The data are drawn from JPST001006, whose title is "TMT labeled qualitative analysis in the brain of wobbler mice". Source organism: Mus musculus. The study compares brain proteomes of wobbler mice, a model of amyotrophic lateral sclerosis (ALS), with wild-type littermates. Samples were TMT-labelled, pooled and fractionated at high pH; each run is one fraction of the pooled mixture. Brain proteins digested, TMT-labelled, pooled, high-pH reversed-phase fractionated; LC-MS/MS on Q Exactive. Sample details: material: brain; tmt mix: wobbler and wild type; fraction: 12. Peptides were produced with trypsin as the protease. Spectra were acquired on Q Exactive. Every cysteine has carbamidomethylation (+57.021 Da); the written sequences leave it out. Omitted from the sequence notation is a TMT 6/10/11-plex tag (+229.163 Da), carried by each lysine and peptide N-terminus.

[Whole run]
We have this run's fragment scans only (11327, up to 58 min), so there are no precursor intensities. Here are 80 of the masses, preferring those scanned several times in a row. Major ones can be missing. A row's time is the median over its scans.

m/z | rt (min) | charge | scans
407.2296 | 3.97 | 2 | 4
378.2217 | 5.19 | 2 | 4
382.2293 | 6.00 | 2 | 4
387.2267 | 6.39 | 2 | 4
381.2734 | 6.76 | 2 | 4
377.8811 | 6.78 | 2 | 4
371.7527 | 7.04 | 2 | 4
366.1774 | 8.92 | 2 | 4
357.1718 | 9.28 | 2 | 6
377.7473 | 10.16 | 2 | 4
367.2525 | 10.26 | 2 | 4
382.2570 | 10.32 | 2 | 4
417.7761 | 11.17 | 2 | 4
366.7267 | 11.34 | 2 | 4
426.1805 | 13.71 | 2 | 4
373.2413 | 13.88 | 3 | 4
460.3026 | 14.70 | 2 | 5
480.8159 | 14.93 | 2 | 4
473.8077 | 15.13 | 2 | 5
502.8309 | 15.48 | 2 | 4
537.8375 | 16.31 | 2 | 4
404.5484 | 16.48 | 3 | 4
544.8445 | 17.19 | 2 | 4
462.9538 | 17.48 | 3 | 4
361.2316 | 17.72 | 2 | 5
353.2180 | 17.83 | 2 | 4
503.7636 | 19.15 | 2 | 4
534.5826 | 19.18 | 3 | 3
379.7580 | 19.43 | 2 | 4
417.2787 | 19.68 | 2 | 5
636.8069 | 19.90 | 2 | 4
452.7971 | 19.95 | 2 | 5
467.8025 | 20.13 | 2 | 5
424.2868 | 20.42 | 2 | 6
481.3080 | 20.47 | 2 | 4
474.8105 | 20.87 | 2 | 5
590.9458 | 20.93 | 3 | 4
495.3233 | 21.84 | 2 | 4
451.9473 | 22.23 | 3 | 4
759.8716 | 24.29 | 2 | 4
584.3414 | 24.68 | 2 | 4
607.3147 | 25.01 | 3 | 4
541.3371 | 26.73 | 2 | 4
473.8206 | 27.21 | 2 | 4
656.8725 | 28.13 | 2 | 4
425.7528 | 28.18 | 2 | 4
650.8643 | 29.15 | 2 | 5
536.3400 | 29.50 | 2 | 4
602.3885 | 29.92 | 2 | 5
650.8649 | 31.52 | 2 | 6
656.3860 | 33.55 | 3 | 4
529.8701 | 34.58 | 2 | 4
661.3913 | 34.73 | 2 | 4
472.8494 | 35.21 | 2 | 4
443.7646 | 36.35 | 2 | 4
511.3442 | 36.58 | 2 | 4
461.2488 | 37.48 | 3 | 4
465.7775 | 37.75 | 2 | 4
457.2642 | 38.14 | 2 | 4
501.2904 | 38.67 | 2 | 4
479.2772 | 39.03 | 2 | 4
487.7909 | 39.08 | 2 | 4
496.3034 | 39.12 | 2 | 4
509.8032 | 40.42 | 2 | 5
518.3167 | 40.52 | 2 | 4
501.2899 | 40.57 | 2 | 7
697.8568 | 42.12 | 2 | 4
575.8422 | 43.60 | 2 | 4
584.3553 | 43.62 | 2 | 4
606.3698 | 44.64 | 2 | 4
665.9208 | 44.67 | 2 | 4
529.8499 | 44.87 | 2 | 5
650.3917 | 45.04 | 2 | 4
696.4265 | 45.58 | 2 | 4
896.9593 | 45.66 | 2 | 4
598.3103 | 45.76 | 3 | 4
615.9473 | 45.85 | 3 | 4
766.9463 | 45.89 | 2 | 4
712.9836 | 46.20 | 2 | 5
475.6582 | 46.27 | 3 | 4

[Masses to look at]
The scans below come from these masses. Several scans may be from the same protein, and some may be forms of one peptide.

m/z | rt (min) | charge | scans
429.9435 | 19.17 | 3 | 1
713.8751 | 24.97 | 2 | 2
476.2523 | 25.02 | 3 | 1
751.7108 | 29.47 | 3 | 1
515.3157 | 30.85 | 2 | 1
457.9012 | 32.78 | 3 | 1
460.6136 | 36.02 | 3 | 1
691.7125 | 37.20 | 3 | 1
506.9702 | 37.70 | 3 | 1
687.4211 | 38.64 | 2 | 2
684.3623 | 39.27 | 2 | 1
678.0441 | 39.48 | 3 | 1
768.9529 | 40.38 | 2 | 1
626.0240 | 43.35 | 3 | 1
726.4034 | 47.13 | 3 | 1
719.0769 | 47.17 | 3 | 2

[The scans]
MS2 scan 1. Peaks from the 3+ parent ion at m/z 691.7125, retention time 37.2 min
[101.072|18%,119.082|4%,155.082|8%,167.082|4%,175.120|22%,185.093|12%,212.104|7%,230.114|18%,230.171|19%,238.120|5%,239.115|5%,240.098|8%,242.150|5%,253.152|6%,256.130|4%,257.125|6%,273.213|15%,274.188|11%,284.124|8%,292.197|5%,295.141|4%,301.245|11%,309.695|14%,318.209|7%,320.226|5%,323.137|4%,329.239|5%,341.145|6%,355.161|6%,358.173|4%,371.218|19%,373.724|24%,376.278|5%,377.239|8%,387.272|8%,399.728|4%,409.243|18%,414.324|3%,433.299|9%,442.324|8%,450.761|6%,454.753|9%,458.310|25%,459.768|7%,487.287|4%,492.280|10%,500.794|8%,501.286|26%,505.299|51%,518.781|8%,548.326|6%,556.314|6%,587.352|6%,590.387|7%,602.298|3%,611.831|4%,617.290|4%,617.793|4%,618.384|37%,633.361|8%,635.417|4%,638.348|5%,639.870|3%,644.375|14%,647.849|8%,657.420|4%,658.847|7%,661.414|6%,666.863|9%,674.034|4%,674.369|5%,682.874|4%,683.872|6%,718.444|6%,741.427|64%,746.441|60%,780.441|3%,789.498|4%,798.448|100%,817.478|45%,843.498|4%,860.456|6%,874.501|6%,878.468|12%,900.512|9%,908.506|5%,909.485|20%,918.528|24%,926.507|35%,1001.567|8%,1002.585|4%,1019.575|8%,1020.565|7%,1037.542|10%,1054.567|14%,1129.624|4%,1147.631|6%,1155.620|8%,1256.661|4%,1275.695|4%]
Possible identities: {"FQLQATTQQGPGEAIVR": "99%"}
Protein: Neural cell adhesion molecule L1 (L1cam, Q6PGJ3)
Peak assignments:
- immonium Q, 101.072
- int(GP), 155.082
- y(1), 175.120
- int(GPG), 212.104
- int(TQ), 230.114
- whole tag, 230.171
- int(QL), 242.150
- int(QQ), 257.125
- y(2), 274.188
- int(PGE), 284.124
- int(GPGE), 341.145
- int(PGEA), 355.161
- int(TQQ), 358.173
- y(7)^2, 371.218
- b(1), 377.239
- y(3), 387.272
- y(8)^2, 399.728
- y(9)-H2O^2, 454.753
- y(4), 458.310
- b(2)-H2O, 487.287
- b(2), 505.299
- y(10)-H2O^2, 518.781
- y(5), 587.352
- a(3), 590.387
- b(3), 618.384
- y(6), 644.375
- a(4), 718.444
- y(7), 741.427
- b(4), 746.441
- y(8)-H2O, 780.441
- y(8), 798.448
- b(5), 817.478
- b(6)-H2O, 900.512
- y(9)-NH3, 909.485
- b(6), 918.528
- y(9), 926.507
- b(7)-H2O, 1001.567
- b(7), 1019.575
- y(10)-NH3, 1037.542
- y(10), 1054.567
- b(8)-H2O, 1129.624
- b(8), 1147.631
- y(11), 1155.620
- y(12), 1256.661
- b(9), 1275.695

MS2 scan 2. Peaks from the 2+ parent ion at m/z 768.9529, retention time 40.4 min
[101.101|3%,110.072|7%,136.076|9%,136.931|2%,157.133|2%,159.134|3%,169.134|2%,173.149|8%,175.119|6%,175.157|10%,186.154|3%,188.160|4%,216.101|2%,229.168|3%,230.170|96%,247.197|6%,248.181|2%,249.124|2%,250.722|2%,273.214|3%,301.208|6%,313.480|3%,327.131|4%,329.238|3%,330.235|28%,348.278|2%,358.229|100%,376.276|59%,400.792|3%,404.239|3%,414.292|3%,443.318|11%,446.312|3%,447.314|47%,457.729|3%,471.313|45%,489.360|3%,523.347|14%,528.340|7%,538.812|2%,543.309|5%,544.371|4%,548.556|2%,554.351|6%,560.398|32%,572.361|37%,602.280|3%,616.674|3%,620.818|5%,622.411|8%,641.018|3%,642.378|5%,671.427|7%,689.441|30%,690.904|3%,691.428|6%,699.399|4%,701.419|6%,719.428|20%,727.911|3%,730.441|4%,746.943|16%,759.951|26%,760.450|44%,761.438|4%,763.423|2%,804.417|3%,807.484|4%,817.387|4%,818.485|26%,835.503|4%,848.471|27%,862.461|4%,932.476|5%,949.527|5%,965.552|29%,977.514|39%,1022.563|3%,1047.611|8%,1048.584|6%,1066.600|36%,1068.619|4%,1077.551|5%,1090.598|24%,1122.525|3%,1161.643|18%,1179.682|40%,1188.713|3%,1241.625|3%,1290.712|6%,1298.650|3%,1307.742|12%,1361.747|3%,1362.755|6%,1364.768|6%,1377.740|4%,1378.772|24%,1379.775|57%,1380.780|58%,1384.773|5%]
Possible identities: {"QLTFEEIAK": "99%"}
Protein: 26S proteasome non-ATPase regulatory subunit 13 (Psmd13, Q9WVJ2)
Peak assignments:
- whole tag, 230.170
- int(TF), 249.124
- a(1), 330.235
- b(1), 358.229
- y(1), 376.276
- a(2), 443.318
- y(2), 447.314
- b(2), 471.313
- a(3), 544.371
- b(3)-H2O, 554.351
- y(3), 560.398
- b(3), 572.361
- y(4)-H2O, 671.427
- y(4), 689.441
- b(4)-H2O, 701.419
- b(4), 719.428
- prec-H2O^2, 759.951
- prec-NH3^2, 760.450
- y(5), 818.485
- b(5), 848.471
- y(6), 965.552
- b(6), 977.514
- y(7)-H2O, 1048.584
- y(7), 1066.600
- b(7), 1090.598
- b(8), 1161.643
- y(8), 1179.682

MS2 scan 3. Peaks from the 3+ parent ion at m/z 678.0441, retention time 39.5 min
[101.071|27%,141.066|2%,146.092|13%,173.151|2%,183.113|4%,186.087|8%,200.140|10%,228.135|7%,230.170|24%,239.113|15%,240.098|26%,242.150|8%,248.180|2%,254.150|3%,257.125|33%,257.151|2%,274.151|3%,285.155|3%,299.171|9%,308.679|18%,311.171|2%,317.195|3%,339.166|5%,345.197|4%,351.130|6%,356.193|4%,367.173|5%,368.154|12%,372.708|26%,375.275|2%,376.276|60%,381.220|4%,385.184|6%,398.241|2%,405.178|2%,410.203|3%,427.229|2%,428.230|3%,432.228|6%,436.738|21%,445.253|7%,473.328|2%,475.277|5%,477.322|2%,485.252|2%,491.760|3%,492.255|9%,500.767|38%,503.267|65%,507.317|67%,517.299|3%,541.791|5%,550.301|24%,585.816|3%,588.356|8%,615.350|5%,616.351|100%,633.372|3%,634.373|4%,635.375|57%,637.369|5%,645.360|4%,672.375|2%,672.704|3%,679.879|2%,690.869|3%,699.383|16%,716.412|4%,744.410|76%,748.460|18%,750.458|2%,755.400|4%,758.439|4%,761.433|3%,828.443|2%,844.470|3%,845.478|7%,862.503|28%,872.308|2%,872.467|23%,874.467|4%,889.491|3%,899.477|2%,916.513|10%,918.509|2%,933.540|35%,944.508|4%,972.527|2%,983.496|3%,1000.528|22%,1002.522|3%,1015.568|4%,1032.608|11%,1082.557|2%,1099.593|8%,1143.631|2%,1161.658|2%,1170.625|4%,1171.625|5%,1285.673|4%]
Possible identities: {"DSAIQQQVANLQMK": "99%"}
Protein: Cytoplasmic dynein 1 heavy chain 1 (Dync1h1, Q9JHU4)
Peak assignments:
- immonium Q, 101.071
- int(AN), 186.087
- int(QV-CO), 200.140
- int(QV), 228.135
- whole tag, 230.170
- int(IQ), 242.150
- int(QQ), 257.125
- int(VAN), 285.155
- int(QVA), 299.171
- b(1), 345.197
- int(QQV), 356.193
- y(1), 376.276
- int(QQQ), 385.184
- int(VANL), 398.241
- int(QQVA), 427.229
- b(2), 432.228
- b(3)-H2O, 485.252
- b(3), 503.267
- y(2), 507.317
- a(4), 588.356
- b(4), 616.351
- y(3), 635.375
- prec-NH3^3, 672.375
- prec-NH3^3 13C, 672.704
- a(5), 716.412
- b(5), 744.410
- y(4), 748.460
- y(13)^2, 844.470
- y(5)-NH3, 845.478
- y(5), 862.503
- b(6), 872.467
- y(6)-NH3, 916.513
- y(6), 933.540
- a(7), 972.527
- b(7)-NH3, 983.496
- b(7), 1000.528
- y(7), 1032.608
- b(8), 1099.593
- y(8)-NH3, 1143.631
- b(9), 1170.625
- b(9) 13C, 1171.625

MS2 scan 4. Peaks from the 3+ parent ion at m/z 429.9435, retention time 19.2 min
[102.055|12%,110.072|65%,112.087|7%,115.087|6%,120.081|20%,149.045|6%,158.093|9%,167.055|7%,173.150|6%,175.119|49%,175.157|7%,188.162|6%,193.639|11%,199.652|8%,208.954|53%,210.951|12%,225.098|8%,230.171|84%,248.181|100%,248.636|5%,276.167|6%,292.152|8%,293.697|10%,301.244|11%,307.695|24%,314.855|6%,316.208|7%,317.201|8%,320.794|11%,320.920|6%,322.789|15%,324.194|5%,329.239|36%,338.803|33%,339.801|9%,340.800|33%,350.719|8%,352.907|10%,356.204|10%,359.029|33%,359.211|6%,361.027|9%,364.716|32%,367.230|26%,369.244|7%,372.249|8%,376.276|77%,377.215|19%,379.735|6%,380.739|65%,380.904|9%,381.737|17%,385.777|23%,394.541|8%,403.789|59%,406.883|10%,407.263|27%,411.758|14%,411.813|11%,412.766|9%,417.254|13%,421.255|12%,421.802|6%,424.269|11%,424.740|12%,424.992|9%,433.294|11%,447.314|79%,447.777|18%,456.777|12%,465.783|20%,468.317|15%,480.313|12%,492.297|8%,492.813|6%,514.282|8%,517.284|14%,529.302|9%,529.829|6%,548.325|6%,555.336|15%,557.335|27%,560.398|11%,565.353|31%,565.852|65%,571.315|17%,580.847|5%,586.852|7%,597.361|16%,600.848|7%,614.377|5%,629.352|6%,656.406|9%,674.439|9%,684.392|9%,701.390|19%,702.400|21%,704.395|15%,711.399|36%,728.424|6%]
Possible identities: {"RVENIAK": "95%"}
Protein: 1-phosphatidylinositol 4,5-bisphosphate phosphodiesterase eta-2 (Plch2, A2AP18)
Peak assignments:
- immonium E, 102.055
- immonium R-NH3, 112.087
- b(1)^2, 193.639
- whole tag, 230.171
- b(3)^2, 307.695
- b(4)-NH3^2, 356.204
- b(4)^2, 364.716
- y(1), 376.276
- b(5)^2, 421.255
- prec-NH3^3, 424.269
- y(2), 447.314
- b(6)-H2O^2, 447.777
- b(6)^2, 456.777
- b(2)-NH3, 468.317
- y(3), 560.398
- b(3)-NH3, 597.361
- b(3), 614.377
- y(4), 674.439
- b(4)-NH3, 711.399
- b(4), 728.424

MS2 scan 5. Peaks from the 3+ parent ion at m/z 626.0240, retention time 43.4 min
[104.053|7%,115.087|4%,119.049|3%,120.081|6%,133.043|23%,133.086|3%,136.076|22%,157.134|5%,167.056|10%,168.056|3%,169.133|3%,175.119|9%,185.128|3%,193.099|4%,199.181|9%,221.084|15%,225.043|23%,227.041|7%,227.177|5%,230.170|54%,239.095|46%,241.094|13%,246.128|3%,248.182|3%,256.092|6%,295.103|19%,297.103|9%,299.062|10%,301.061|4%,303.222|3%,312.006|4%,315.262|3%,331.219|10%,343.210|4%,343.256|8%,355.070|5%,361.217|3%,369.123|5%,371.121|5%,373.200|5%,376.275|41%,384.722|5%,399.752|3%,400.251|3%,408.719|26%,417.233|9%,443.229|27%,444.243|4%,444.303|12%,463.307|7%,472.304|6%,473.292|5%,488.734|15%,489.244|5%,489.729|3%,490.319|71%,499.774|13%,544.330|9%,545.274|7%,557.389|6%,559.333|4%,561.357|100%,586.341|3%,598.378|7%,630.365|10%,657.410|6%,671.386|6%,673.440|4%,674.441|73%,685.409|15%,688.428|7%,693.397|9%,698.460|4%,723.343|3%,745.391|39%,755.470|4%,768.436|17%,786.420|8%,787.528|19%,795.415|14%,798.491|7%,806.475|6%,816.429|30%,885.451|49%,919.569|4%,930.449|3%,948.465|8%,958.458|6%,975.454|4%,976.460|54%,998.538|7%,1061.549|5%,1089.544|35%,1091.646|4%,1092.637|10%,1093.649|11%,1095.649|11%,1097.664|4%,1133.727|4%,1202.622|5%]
Possible identities: {"IESADACLILANK": "99%"}
Protein: Calcium-activated potassium channel subunit alpha-1 (Kcnma1, Q08460)
Peak assignments:
- immonium C(cam), 133.043
- int(LA-CO), 157.134
- int(LA), 185.128
- int(LI-CO), 199.181
- int(LI), 227.177
- whole tag, 230.170
- a(1), 315.262
- b(1), 343.256
- y(1), 376.275
- a(2), 444.303
- y(2)-NH3, 473.292
- y(2), 490.319
- y(3)-NH3, 544.330
- b(3), 559.333
- y(3), 561.357
- b(4), 630.365
- y(4)-NH3, 657.410
- y(4), 674.441
- b(5), 745.391
- y(5), 787.528
- b(6), 816.429
- a(7), 948.465
- b(7)-H2O, 958.458
- b(7), 976.460
- a(8), 1061.549
- b(8), 1089.544
- b(9), 1202.622

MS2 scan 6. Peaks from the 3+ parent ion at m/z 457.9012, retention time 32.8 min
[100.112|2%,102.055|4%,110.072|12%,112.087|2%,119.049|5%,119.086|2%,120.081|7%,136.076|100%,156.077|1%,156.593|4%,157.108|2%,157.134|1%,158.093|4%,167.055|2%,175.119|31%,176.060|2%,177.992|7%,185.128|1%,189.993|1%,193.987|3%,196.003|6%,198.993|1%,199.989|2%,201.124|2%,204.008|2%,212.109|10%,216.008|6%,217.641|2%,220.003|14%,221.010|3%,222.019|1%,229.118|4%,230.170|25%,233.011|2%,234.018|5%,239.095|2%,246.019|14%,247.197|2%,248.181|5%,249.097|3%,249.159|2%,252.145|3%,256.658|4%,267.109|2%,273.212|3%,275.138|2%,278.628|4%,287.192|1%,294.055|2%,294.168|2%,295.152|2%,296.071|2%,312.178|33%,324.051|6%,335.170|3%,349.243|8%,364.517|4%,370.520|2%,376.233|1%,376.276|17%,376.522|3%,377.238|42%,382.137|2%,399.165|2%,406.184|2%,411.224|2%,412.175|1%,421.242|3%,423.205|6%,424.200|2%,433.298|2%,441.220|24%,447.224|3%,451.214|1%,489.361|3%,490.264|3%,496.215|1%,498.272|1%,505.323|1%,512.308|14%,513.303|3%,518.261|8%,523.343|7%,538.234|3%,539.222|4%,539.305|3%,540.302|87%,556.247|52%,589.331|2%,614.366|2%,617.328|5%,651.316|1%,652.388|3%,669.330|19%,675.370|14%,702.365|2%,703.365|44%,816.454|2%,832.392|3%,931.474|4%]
Possible identities: {"FYYLDEHR": "99%"}
Protein: 1-phosphatidylinositol 4,5-bisphosphate phosphodiesterase eta-2 (Plch2, A2AP18)
Peak assignments:
- immonium E, 102.055
- immonium H, 110.072
- immonium R-NH3, 112.087
- immonium F, 120.081
- immonium Y, 136.076
- y(2)^2, 156.593
- y(1)-H2O, 157.108
- y(1)-NH3, 158.093
- y(1), 175.119
- int(LD-CO), 201.124
- y(3)-H2O^2, 212.109
- int(LD), 229.118
- whole tag, 230.170
- int(EH-H2O), 249.097
- int(EH), 267.109
- y(4)^2, 278.628
- y(2)-H2O, 294.168
- y(2)-NH3, 295.152
- y(2), 312.178
- y(5)^2, 335.170
- a(1), 349.243
- b(1), 377.238
- int(DEH), 382.137
- y(3), 441.220
- a(2), 512.308
- y(4)-H2O, 538.234
- y(4)-NH3, 539.222
- b(2), 540.302
- y(4), 556.247
- y(5)-H2O, 651.316
- y(5), 669.330
- a(3), 675.370
- b(3), 703.365
- b(4), 816.454
- y(6), 832.392
- b(5), 931.474

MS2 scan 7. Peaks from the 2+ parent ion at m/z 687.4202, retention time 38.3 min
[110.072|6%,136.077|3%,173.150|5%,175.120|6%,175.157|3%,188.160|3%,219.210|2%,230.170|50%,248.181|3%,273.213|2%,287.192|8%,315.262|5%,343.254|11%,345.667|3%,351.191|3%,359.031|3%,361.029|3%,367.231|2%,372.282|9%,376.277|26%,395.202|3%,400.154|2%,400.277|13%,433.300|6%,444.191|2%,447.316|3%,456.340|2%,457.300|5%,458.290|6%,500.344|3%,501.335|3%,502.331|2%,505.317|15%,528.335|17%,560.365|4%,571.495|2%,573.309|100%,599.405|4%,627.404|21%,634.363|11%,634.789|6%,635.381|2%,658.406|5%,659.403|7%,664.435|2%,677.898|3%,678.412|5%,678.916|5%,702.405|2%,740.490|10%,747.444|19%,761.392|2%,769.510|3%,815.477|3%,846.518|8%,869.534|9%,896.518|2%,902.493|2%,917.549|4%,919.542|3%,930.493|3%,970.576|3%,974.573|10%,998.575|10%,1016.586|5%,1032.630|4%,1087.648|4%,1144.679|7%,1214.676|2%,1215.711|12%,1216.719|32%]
Possible identities: {"GLGAVLEEK": "99%"}
Protein: Tripartite motif-containing protein 46 (Trim46, Q7TNM2)
Peak assignments:
- whole tag, 230.170
- b(1), 287.192
- a(2), 372.282
- y(1), 376.277
- b(2), 400.277
- b(3), 457.300
- a(4), 500.344
- y(2), 505.317
- b(4), 528.335
- a(5), 599.405
- b(5), 627.404
- y(3), 634.363
- prec-NH3^2, 678.916
- b(6), 740.490
- y(4), 747.444
- y(5), 846.518
- b(7), 869.534
- y(6), 917.549
- a(8), 970.576
- y(7), 974.573
- b(8), 998.575
- y(8), 1087.648

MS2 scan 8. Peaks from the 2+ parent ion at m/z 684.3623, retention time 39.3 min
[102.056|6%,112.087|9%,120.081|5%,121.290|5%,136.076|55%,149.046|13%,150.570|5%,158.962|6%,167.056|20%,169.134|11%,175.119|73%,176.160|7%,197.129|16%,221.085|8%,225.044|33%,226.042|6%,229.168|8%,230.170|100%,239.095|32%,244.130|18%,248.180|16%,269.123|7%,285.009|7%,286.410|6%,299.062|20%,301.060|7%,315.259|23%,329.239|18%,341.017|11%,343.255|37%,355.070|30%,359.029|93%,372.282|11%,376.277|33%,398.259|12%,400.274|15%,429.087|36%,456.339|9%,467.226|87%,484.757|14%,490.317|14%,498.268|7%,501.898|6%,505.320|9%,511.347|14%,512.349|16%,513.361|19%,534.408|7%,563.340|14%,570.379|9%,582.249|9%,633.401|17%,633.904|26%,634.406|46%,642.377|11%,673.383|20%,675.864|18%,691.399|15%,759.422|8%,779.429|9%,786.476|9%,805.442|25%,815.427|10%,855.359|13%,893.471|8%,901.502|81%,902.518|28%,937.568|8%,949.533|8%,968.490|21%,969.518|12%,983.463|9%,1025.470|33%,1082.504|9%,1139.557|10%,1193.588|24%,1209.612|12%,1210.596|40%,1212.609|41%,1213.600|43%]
Possible identities: {"LGICLDYER": "99%"}
Protein: Tripartite motif-containing protein 46 (Trim46, Q7TNM2)
Peak assignments:
- immonium E, 102.056
- immonium R-NH3, 112.087
- immonium Y, 136.076
- y(1), 175.119
- whole tag, 230.170
- a(1), 315.259
- b(1), 343.255
- a(2), 372.282
- b(2), 400.274
- y(3), 467.226
- b(3), 513.361
- y(4), 582.249
- b(4), 673.383
- b(5), 786.476
- y(6), 855.359
- b(6), 901.502
- y(8), 1025.470
- b(8), 1193.588

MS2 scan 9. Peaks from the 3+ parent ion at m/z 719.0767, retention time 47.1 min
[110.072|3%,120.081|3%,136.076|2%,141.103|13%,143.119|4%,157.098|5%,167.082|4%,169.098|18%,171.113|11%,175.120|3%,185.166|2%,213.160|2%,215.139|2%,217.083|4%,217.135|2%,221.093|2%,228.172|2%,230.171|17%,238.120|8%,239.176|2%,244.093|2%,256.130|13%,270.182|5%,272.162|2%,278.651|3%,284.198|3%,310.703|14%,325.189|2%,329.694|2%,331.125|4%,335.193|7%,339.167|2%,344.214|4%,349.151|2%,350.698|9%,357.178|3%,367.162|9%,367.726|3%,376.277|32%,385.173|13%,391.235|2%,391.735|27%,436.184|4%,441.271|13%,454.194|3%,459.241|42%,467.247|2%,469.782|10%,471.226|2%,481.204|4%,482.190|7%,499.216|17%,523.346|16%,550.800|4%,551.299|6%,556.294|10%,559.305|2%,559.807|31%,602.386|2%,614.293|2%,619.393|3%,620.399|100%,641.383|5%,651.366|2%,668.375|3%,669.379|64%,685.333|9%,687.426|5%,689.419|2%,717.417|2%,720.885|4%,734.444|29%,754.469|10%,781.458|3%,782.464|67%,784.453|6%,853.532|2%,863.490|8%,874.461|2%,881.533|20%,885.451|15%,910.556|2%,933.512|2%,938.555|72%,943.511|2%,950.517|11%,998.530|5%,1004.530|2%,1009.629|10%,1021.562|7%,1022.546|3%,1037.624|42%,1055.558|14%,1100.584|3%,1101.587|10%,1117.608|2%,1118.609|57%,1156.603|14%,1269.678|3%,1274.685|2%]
Possible identities: {"NDPLLVGVPASENPFK": "99%"}
Protein: Guanine nucleotide-binding protein G(I)/G(S)/G(O) subunit gamma-7 (Gng7, Q61016)
Peak assignments:
- immonium F, 120.081
- int(PA-CO), 141.103
- int(VG), 157.098
- int(PA), 169.098
- int(LV-CO), 185.166
- int(LV), 213.160
- int(SE), 217.083
- whole tag, 230.171
- int(PAS-H2O), 238.120
- int(EN), 244.093
- int(PAS), 256.130
- int(LVG), 270.182
- y(3)^2, 310.703
- int(GVPA), 325.189
- int(SEN), 331.125
- b(1), 344.214
- y(4)^2, 367.726
- y(1), 376.277
- int(PASE), 385.173
- b(2), 459.241
- y(6)-NH3^2, 467.247
- int(PASEN), 499.216
- y(2), 523.346
- y(8)-H2O^2, 550.800
- y(8)-NH3^2, 551.299
- b(3), 556.294
- y(8)^2, 559.807
- y(3)-H2O, 602.386
- y(3), 620.399
- a(4), 641.383
- b(4)-H2O, 651.366
- b(4), 669.379
- y(4)-NH3, 717.417
- y(4), 734.444
- a(5), 754.469
- b(5), 782.464
- a(6), 853.532
- y(5), 863.490
- b(6), 881.533
- a(7), 910.556
- b(7), 938.555
- y(6), 950.517
- y(7)-NH3, 1004.530
- a(8), 1009.629
- y(7), 1021.562
- b(8), 1037.624
- y(8)-NH3, 1101.587
- y(8), 1118.609

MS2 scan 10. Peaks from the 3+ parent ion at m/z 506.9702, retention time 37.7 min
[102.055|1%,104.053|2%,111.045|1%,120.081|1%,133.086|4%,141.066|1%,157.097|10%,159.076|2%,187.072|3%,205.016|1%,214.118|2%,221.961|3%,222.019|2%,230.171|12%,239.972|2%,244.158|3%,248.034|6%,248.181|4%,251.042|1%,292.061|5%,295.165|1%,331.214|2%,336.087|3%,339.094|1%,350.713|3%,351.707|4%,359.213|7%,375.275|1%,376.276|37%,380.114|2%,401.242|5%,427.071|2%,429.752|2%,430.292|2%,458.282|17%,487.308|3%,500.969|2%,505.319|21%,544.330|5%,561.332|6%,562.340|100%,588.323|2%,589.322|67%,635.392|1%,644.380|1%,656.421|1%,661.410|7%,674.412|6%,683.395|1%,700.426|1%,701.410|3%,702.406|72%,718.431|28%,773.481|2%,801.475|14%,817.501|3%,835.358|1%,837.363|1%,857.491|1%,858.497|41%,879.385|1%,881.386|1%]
Possible identities: {"EVMIVGVGEK": "99%"}
Protein: ATP synthase F(1) complex subunit gamma, mitochondrial (Atp5f1c, Q91VR2)
Peak assignments:
- immonium E, 102.055
- immonium M, 104.053
- int(VG), 157.097
- int(GE-CO), 159.076
- int(GE), 187.072
- int(GVG), 214.118
- whole tag, 230.171
- y(2)-H2O^2, 244.158
- y(5)-H2O^2, 350.713
- b(1), 359.213
- y(1), 376.276
- a(2), 430.292
- b(2), 458.282
- y(2)-H2O, 487.308
- prec-H2O^3, 500.969
- y(2), 505.319
- y(3)-H2O, 544.330
- a(3), 561.332
- y(3), 562.340
- b(3), 589.322
- y(4)-NH3, 644.380
- y(4), 661.410
- a(4), 674.412
- y(5)-H2O, 700.426
- y(5)-NH3, 701.410
- b(4), 702.406
- y(5), 718.431
- a(5), 773.481
- b(5), 801.475
- y(6), 817.501
- b(6), 858.497

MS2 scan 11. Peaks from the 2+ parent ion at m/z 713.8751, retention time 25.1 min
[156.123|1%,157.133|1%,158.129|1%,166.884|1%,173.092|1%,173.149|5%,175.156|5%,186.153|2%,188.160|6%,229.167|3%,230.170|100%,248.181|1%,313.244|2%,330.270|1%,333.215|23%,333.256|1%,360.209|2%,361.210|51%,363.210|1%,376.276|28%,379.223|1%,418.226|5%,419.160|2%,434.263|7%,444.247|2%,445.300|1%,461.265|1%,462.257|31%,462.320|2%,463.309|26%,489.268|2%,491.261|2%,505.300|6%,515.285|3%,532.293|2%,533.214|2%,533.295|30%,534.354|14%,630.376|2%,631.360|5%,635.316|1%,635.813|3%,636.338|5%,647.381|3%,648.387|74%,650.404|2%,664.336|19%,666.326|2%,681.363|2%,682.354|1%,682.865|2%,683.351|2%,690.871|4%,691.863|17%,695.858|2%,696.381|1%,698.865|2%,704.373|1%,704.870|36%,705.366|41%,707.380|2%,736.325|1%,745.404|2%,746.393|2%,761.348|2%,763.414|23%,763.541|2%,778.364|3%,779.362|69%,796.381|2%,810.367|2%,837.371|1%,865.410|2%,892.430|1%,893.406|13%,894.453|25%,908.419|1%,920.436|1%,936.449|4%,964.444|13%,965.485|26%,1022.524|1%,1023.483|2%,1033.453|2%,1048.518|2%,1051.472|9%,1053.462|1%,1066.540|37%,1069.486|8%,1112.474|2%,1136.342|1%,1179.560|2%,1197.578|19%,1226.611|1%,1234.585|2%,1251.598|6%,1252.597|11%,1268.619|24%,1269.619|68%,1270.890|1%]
Possible identities: {"MTAMDNASK": "99%"}
Protein: ATP synthase F(1) complex subunit gamma, mitochondrial (Atp5f1c, Q91VR2)
Peak assignments:
- int(TA), 173.092
- whole tag, 230.170
- a(1), 333.215
- b(1), 361.210
- y(1), 376.276
- int(TAMD), 419.160
- a(2), 434.263
- b(2)-H2O, 444.247
- y(2)-H2O, 445.300
- b(2), 462.257
- y(2), 463.309
- a(3), 505.300
- b(3)-H2O, 515.285
- b(3), 533.295
- y(4)-H2O, 630.376
- y(4)-NH3, 631.360
- a(4), 636.338
- y(4), 648.387
- b(4), 664.336
- prec-H2O^2, 704.870
- prec-NH3^2, 705.366
- y(5)-H2O, 745.404
- y(5)-NH3, 746.393
- b(5)-H2O, 761.348
- y(5), 763.414
- b(5), 779.362
- a(6), 865.410
- b(6), 893.406
- y(6), 894.453
- a(7), 936.449
- b(7), 964.444
- y(7), 965.485
- a(8), 1023.483
- b(8), 1051.472
- y(8), 1066.540

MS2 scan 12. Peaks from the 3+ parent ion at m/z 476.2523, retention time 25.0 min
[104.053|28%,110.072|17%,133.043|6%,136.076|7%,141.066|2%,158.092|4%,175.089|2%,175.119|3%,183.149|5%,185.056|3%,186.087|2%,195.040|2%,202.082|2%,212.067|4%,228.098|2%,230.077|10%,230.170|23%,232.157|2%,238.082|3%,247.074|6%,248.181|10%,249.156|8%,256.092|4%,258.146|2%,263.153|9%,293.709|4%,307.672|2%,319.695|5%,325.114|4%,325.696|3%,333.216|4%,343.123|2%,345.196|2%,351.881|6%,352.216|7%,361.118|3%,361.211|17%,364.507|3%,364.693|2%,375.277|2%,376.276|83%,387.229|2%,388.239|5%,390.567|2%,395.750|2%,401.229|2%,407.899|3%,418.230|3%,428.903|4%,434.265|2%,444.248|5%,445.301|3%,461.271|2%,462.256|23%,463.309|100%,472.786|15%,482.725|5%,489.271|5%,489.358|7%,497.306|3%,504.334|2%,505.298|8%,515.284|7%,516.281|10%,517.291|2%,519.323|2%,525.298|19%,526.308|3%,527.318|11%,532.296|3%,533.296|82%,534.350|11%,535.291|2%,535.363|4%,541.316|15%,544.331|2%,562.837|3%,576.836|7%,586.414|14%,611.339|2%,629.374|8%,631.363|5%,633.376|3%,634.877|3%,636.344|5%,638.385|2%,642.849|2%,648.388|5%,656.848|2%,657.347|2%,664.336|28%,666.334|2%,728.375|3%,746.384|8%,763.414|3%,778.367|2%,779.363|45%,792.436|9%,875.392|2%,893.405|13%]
Same neutral mass as scan 11, in a different charge state and at about the same time. The peaks in common include that scan's b(3), b(4), b(5), b(6), y(1), y(2), y(4) and y(5).
Possible identities: {"MTAMDNASK": "99%"}
Protein: ATP synthase F(1) complex subunit gamma, mitochondrial (Atp5f1c, Q91VR2)
Peak assignments:
- immonium M, 104.053
- int(NA-CO), 158.092
- int(NA), 186.087
- int(DN-CO), 202.082
- int(DN), 230.077
- whole tag, 230.170
- y(2)^2, 232.157
- int(MD), 247.074
- a(1), 333.216
- int(MDN), 361.118
- b(1), 361.211
- y(1), 376.276
- a(2), 434.265
- b(2)-H2O, 444.248
- y(2)-H2O, 445.301
- b(2), 462.256
- y(2), 463.309
- a(3), 505.298
- b(3)-H2O, 515.284
- b(3), 533.296
- y(3), 534.350
- y(4)-NH3, 631.363
- a(4), 636.344
- y(4), 648.388
- b(4), 664.336
- y(5)-NH3, 746.384
- y(5), 763.414
- b(5), 779.363
- b(6)-H2O, 875.392
- b(6), 893.405

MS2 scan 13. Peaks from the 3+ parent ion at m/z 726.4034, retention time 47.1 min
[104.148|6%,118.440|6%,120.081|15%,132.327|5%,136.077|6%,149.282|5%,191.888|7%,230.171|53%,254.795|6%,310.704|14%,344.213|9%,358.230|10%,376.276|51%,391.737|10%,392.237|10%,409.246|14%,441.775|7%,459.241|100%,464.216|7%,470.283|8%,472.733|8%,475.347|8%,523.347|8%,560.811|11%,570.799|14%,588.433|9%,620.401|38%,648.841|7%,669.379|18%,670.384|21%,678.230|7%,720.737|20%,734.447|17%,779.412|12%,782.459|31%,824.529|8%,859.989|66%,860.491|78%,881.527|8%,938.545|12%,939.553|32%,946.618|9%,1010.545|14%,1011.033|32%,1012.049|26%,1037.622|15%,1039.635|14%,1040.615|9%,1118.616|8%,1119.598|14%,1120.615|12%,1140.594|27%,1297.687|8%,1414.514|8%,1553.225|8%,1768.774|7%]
Relative to scan 9, this peptide measures about 21.98 Da heavier. Shared peaks include scan 9's b(6), b(7), b(8), y(1), y(2), y(3), y(3)^2 and y(4). Moved by the same mass, divided by the ion's charge: scan 9's y(8) to 1140.594, y(8)^2 to 570.799.
Possible identities: {"NDPLLVGVPASENPFK and a sodium ion in place of a proton (+21.982 Da), position not fixed by the fragments": "90%"}
Protein: Guanine nucleotide-binding protein G(I)/G(S)/G(O) subunit gamma-7 (Gng7, Q61016)
Peak assignments:
- immonium F, 120.081
- whole tag, 230.171
- y(3)^2, 310.704
- b(1), 344.213
- y(1), 376.276
- b(2), 459.241
- y(2), 523.347
- y(8)^2, 570.799
- y(3), 620.401
- y(10)^2, 648.841
- b(4), 669.379
- prec-NH3^3, 720.737
- y(4), 734.447
- b(5), 782.459
- y(14)^2, 859.989
- y(14)^2 13C, 860.491
- b(6), 881.527
- b(7), 938.545
- b(8), 1037.622
- y(8), 1140.594

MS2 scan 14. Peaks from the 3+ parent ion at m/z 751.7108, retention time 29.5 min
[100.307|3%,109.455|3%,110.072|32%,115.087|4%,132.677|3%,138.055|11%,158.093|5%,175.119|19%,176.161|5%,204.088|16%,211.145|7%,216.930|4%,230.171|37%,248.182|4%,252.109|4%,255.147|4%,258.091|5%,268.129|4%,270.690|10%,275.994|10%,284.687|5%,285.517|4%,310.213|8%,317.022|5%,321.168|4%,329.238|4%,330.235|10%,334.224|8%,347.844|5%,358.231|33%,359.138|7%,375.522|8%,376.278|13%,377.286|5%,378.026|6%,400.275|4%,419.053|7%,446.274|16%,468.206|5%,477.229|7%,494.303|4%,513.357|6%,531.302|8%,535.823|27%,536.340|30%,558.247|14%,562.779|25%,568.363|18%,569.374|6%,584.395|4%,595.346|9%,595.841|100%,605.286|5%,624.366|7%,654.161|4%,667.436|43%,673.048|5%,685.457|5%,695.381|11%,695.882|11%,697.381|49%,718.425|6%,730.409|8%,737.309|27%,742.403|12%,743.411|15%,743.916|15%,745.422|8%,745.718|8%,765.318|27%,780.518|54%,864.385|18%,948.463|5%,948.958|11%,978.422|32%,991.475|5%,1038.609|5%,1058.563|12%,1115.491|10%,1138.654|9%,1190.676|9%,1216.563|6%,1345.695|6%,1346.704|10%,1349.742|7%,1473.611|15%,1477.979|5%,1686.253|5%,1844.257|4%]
Possible identities: {"QPLVLPCTHNVCQACAR": "99%"}
Protein: Tripartite motif-containing protein 46 (Trim46, Q7TNM2)
Peak assignments:
- immonium H, 110.072
- y(1)-NH3, 158.093
- y(1), 175.119
- whole tag, 230.171
- int(PLV), 310.213
- a(1), 330.235
- b(1), 358.231
- int(PCT), 359.138
- y(4), 477.229
- y(9)^2, 558.247
- b(3), 568.363
- y(5), 605.286
- b(4), 667.436
- b(10)^2, 695.381
- b(10)^2 13C, 695.882
- y(12)^2, 737.309
- prec-H2O^3, 745.718
- y(6), 765.318
- b(5), 780.518
- y(7), 864.385
- y(16)^2, 948.463
- y(16)^2 13C, 948.958
- y(8), 978.422
- y(9), 1115.491
- b(8), 1138.654
- y(12), 1473.611

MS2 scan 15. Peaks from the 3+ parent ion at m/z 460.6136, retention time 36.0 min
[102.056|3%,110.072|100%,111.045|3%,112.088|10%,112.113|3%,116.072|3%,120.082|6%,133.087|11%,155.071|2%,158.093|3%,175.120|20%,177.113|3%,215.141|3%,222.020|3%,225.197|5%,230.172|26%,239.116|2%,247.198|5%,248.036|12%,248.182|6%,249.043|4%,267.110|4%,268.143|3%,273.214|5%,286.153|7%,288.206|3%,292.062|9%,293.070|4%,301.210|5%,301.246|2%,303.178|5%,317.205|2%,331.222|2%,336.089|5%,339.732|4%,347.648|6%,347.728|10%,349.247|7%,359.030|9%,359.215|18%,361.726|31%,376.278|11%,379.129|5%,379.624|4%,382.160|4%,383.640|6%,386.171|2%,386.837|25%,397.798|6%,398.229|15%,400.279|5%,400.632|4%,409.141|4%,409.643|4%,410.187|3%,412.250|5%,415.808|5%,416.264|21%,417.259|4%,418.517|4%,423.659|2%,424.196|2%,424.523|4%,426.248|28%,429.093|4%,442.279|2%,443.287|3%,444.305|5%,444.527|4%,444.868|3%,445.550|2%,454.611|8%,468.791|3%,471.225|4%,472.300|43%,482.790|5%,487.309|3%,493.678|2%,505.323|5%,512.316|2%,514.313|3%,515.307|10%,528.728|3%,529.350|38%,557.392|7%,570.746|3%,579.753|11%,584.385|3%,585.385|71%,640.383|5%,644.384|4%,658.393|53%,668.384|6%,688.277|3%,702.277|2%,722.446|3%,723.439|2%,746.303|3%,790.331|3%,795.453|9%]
Possible identities: {"ELLHEIIQR": "99%"}
Protein: Tumor necrosis factor alpha-induced protein 8 (Tnfaip8, Q921Z5)
Peak assignments:
- immonium E, 102.056
- immonium H, 110.072
- immonium R-NH3, 112.088
- y(1)-NH3, 158.093
- y(1), 175.120
- whole tag, 230.172
- int(HE-CO), 239.116
- int(HE), 267.110
- y(2)-NH3, 286.153
- y(2), 303.178
- a(1), 331.222
- b(1), 359.215
- b(4)^2, 361.726
- y(6)^2, 398.229
- y(3), 416.264
- b(5)^2, 426.248
- a(2), 444.305
- prec-H2O^3, 454.611
- b(2), 472.300
- b(6)^2, 482.790
- y(4), 529.350
- a(3), 557.392
- b(3), 585.385
- y(5)-H2O, 640.383
- y(5), 658.393
- b(4), 722.446
- y(6), 795.453

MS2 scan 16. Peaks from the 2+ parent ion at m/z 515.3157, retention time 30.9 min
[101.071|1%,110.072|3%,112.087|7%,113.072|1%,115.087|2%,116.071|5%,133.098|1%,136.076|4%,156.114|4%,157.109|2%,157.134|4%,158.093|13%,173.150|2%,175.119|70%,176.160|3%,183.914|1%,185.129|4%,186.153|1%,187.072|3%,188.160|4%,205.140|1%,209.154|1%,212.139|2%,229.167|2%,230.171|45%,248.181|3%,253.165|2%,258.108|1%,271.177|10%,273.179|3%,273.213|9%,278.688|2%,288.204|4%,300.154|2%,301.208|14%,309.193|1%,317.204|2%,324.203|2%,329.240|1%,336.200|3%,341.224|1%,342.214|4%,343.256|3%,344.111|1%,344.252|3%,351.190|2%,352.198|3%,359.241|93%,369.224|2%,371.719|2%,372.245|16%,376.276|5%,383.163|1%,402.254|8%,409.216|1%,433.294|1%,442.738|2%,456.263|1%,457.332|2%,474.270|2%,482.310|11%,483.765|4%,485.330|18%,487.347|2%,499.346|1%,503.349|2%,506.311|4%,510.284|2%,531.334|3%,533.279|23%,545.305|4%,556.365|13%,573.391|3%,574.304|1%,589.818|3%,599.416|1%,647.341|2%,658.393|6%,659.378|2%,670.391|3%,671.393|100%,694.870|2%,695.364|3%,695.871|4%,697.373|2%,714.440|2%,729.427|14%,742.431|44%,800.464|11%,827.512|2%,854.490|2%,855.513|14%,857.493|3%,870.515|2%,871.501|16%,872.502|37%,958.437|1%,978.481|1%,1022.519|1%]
Possible identities: {"AALADALR": "99%"}
Protein: Isoform 3 of Echinoderm microtubule-associated protein-like 2 (Eml2, Q7TNG5-3)
Peak assignments:
- immonium R-NH3, 112.087
- y(1)-H2O, 157.109
- int(AL-CO), 157.134
- y(1)-NH3, 158.093
- y(1), 175.119
- int(AL), 185.129
- int(AD), 187.072
- whole tag, 230.171
- int(ADA), 258.108
- y(2)-NH3, 271.177
- a(1), 273.213
- y(2), 288.204
- int(LAD), 300.154
- b(1), 301.208
- y(3)-NH3, 342.214
- a(2), 344.252
- y(3), 359.241
- b(2), 372.245
- a(3), 457.332
- y(4), 474.270
- b(3), 485.330
- prec-H2O^2, 506.311
- y(5), 545.305
- b(4), 556.365
- y(6), 658.393
- b(5), 671.393
- a(6), 714.440
- y(7), 729.427
- b(6), 742.431
- b(7), 855.513

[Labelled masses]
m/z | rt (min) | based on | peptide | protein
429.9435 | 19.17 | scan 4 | RVENIAK | Plch2
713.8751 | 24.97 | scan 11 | MTAMDNASK | Atp5f1c
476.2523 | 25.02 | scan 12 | MTAMDNASK | Atp5f1c
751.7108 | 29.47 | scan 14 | QPLVLPCTHNVCQACAR | Trim46
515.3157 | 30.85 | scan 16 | AALADALR | Eml2
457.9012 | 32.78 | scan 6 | FYYLDEHR | Plch2
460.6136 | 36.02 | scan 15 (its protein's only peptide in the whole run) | ELLHEIIQR | Tnfaip8 (rests on one peptide)
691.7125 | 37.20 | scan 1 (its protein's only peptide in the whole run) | FQLQATTQQGPGEAIVR | L1cam (rests on one peptide)
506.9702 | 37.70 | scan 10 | EVMIVGVGEK | Atp5f1c
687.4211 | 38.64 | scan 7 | GLGAVLEEK | Trim46
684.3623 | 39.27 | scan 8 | LGICLDYER | Trim46
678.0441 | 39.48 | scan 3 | DSAIQQQVANLQMK | Dync1h1
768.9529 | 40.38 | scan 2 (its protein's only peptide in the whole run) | QLTFEEIAK | Psmd13 (rests on one peptide)
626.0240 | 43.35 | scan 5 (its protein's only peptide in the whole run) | IESADACLILANK | Kcnma1 (rests on one peptide)
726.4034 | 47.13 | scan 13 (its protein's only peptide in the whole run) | NDPLLVGVPASENPFK plus a sodium ion in place of a proton (+21.982 Da), site not determined | Gng7 (rests on one peptide)
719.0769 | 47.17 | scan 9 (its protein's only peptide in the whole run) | NDPLLVGVPASENPFK | Gng7 (rests on one peptide)

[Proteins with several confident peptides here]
- Scans 4 and 6: 2 peptides of 1-phosphatidylinositol 4,5-bisphosphate phosphodiesterase eta-2 (Plch2, A2AP18). These scans cover residues 142-149 and 586-592 of its 1501 residues.
- Scans 7, 8 and 14: 3 peptides of Tripartite motif-containing protein 46 (Trim46, Q7TNM2). These scans cover residues 42-58, 319-327 and 691-699 of its 759 residues.
- Scans 10, 11 and 12: 2 peptides of ATP synthase F(1) complex subunit gamma, mitochondrial (Atp5f1c, Q91VR2). These scans cover residues 127-136 and 254-262 of its 298 residues.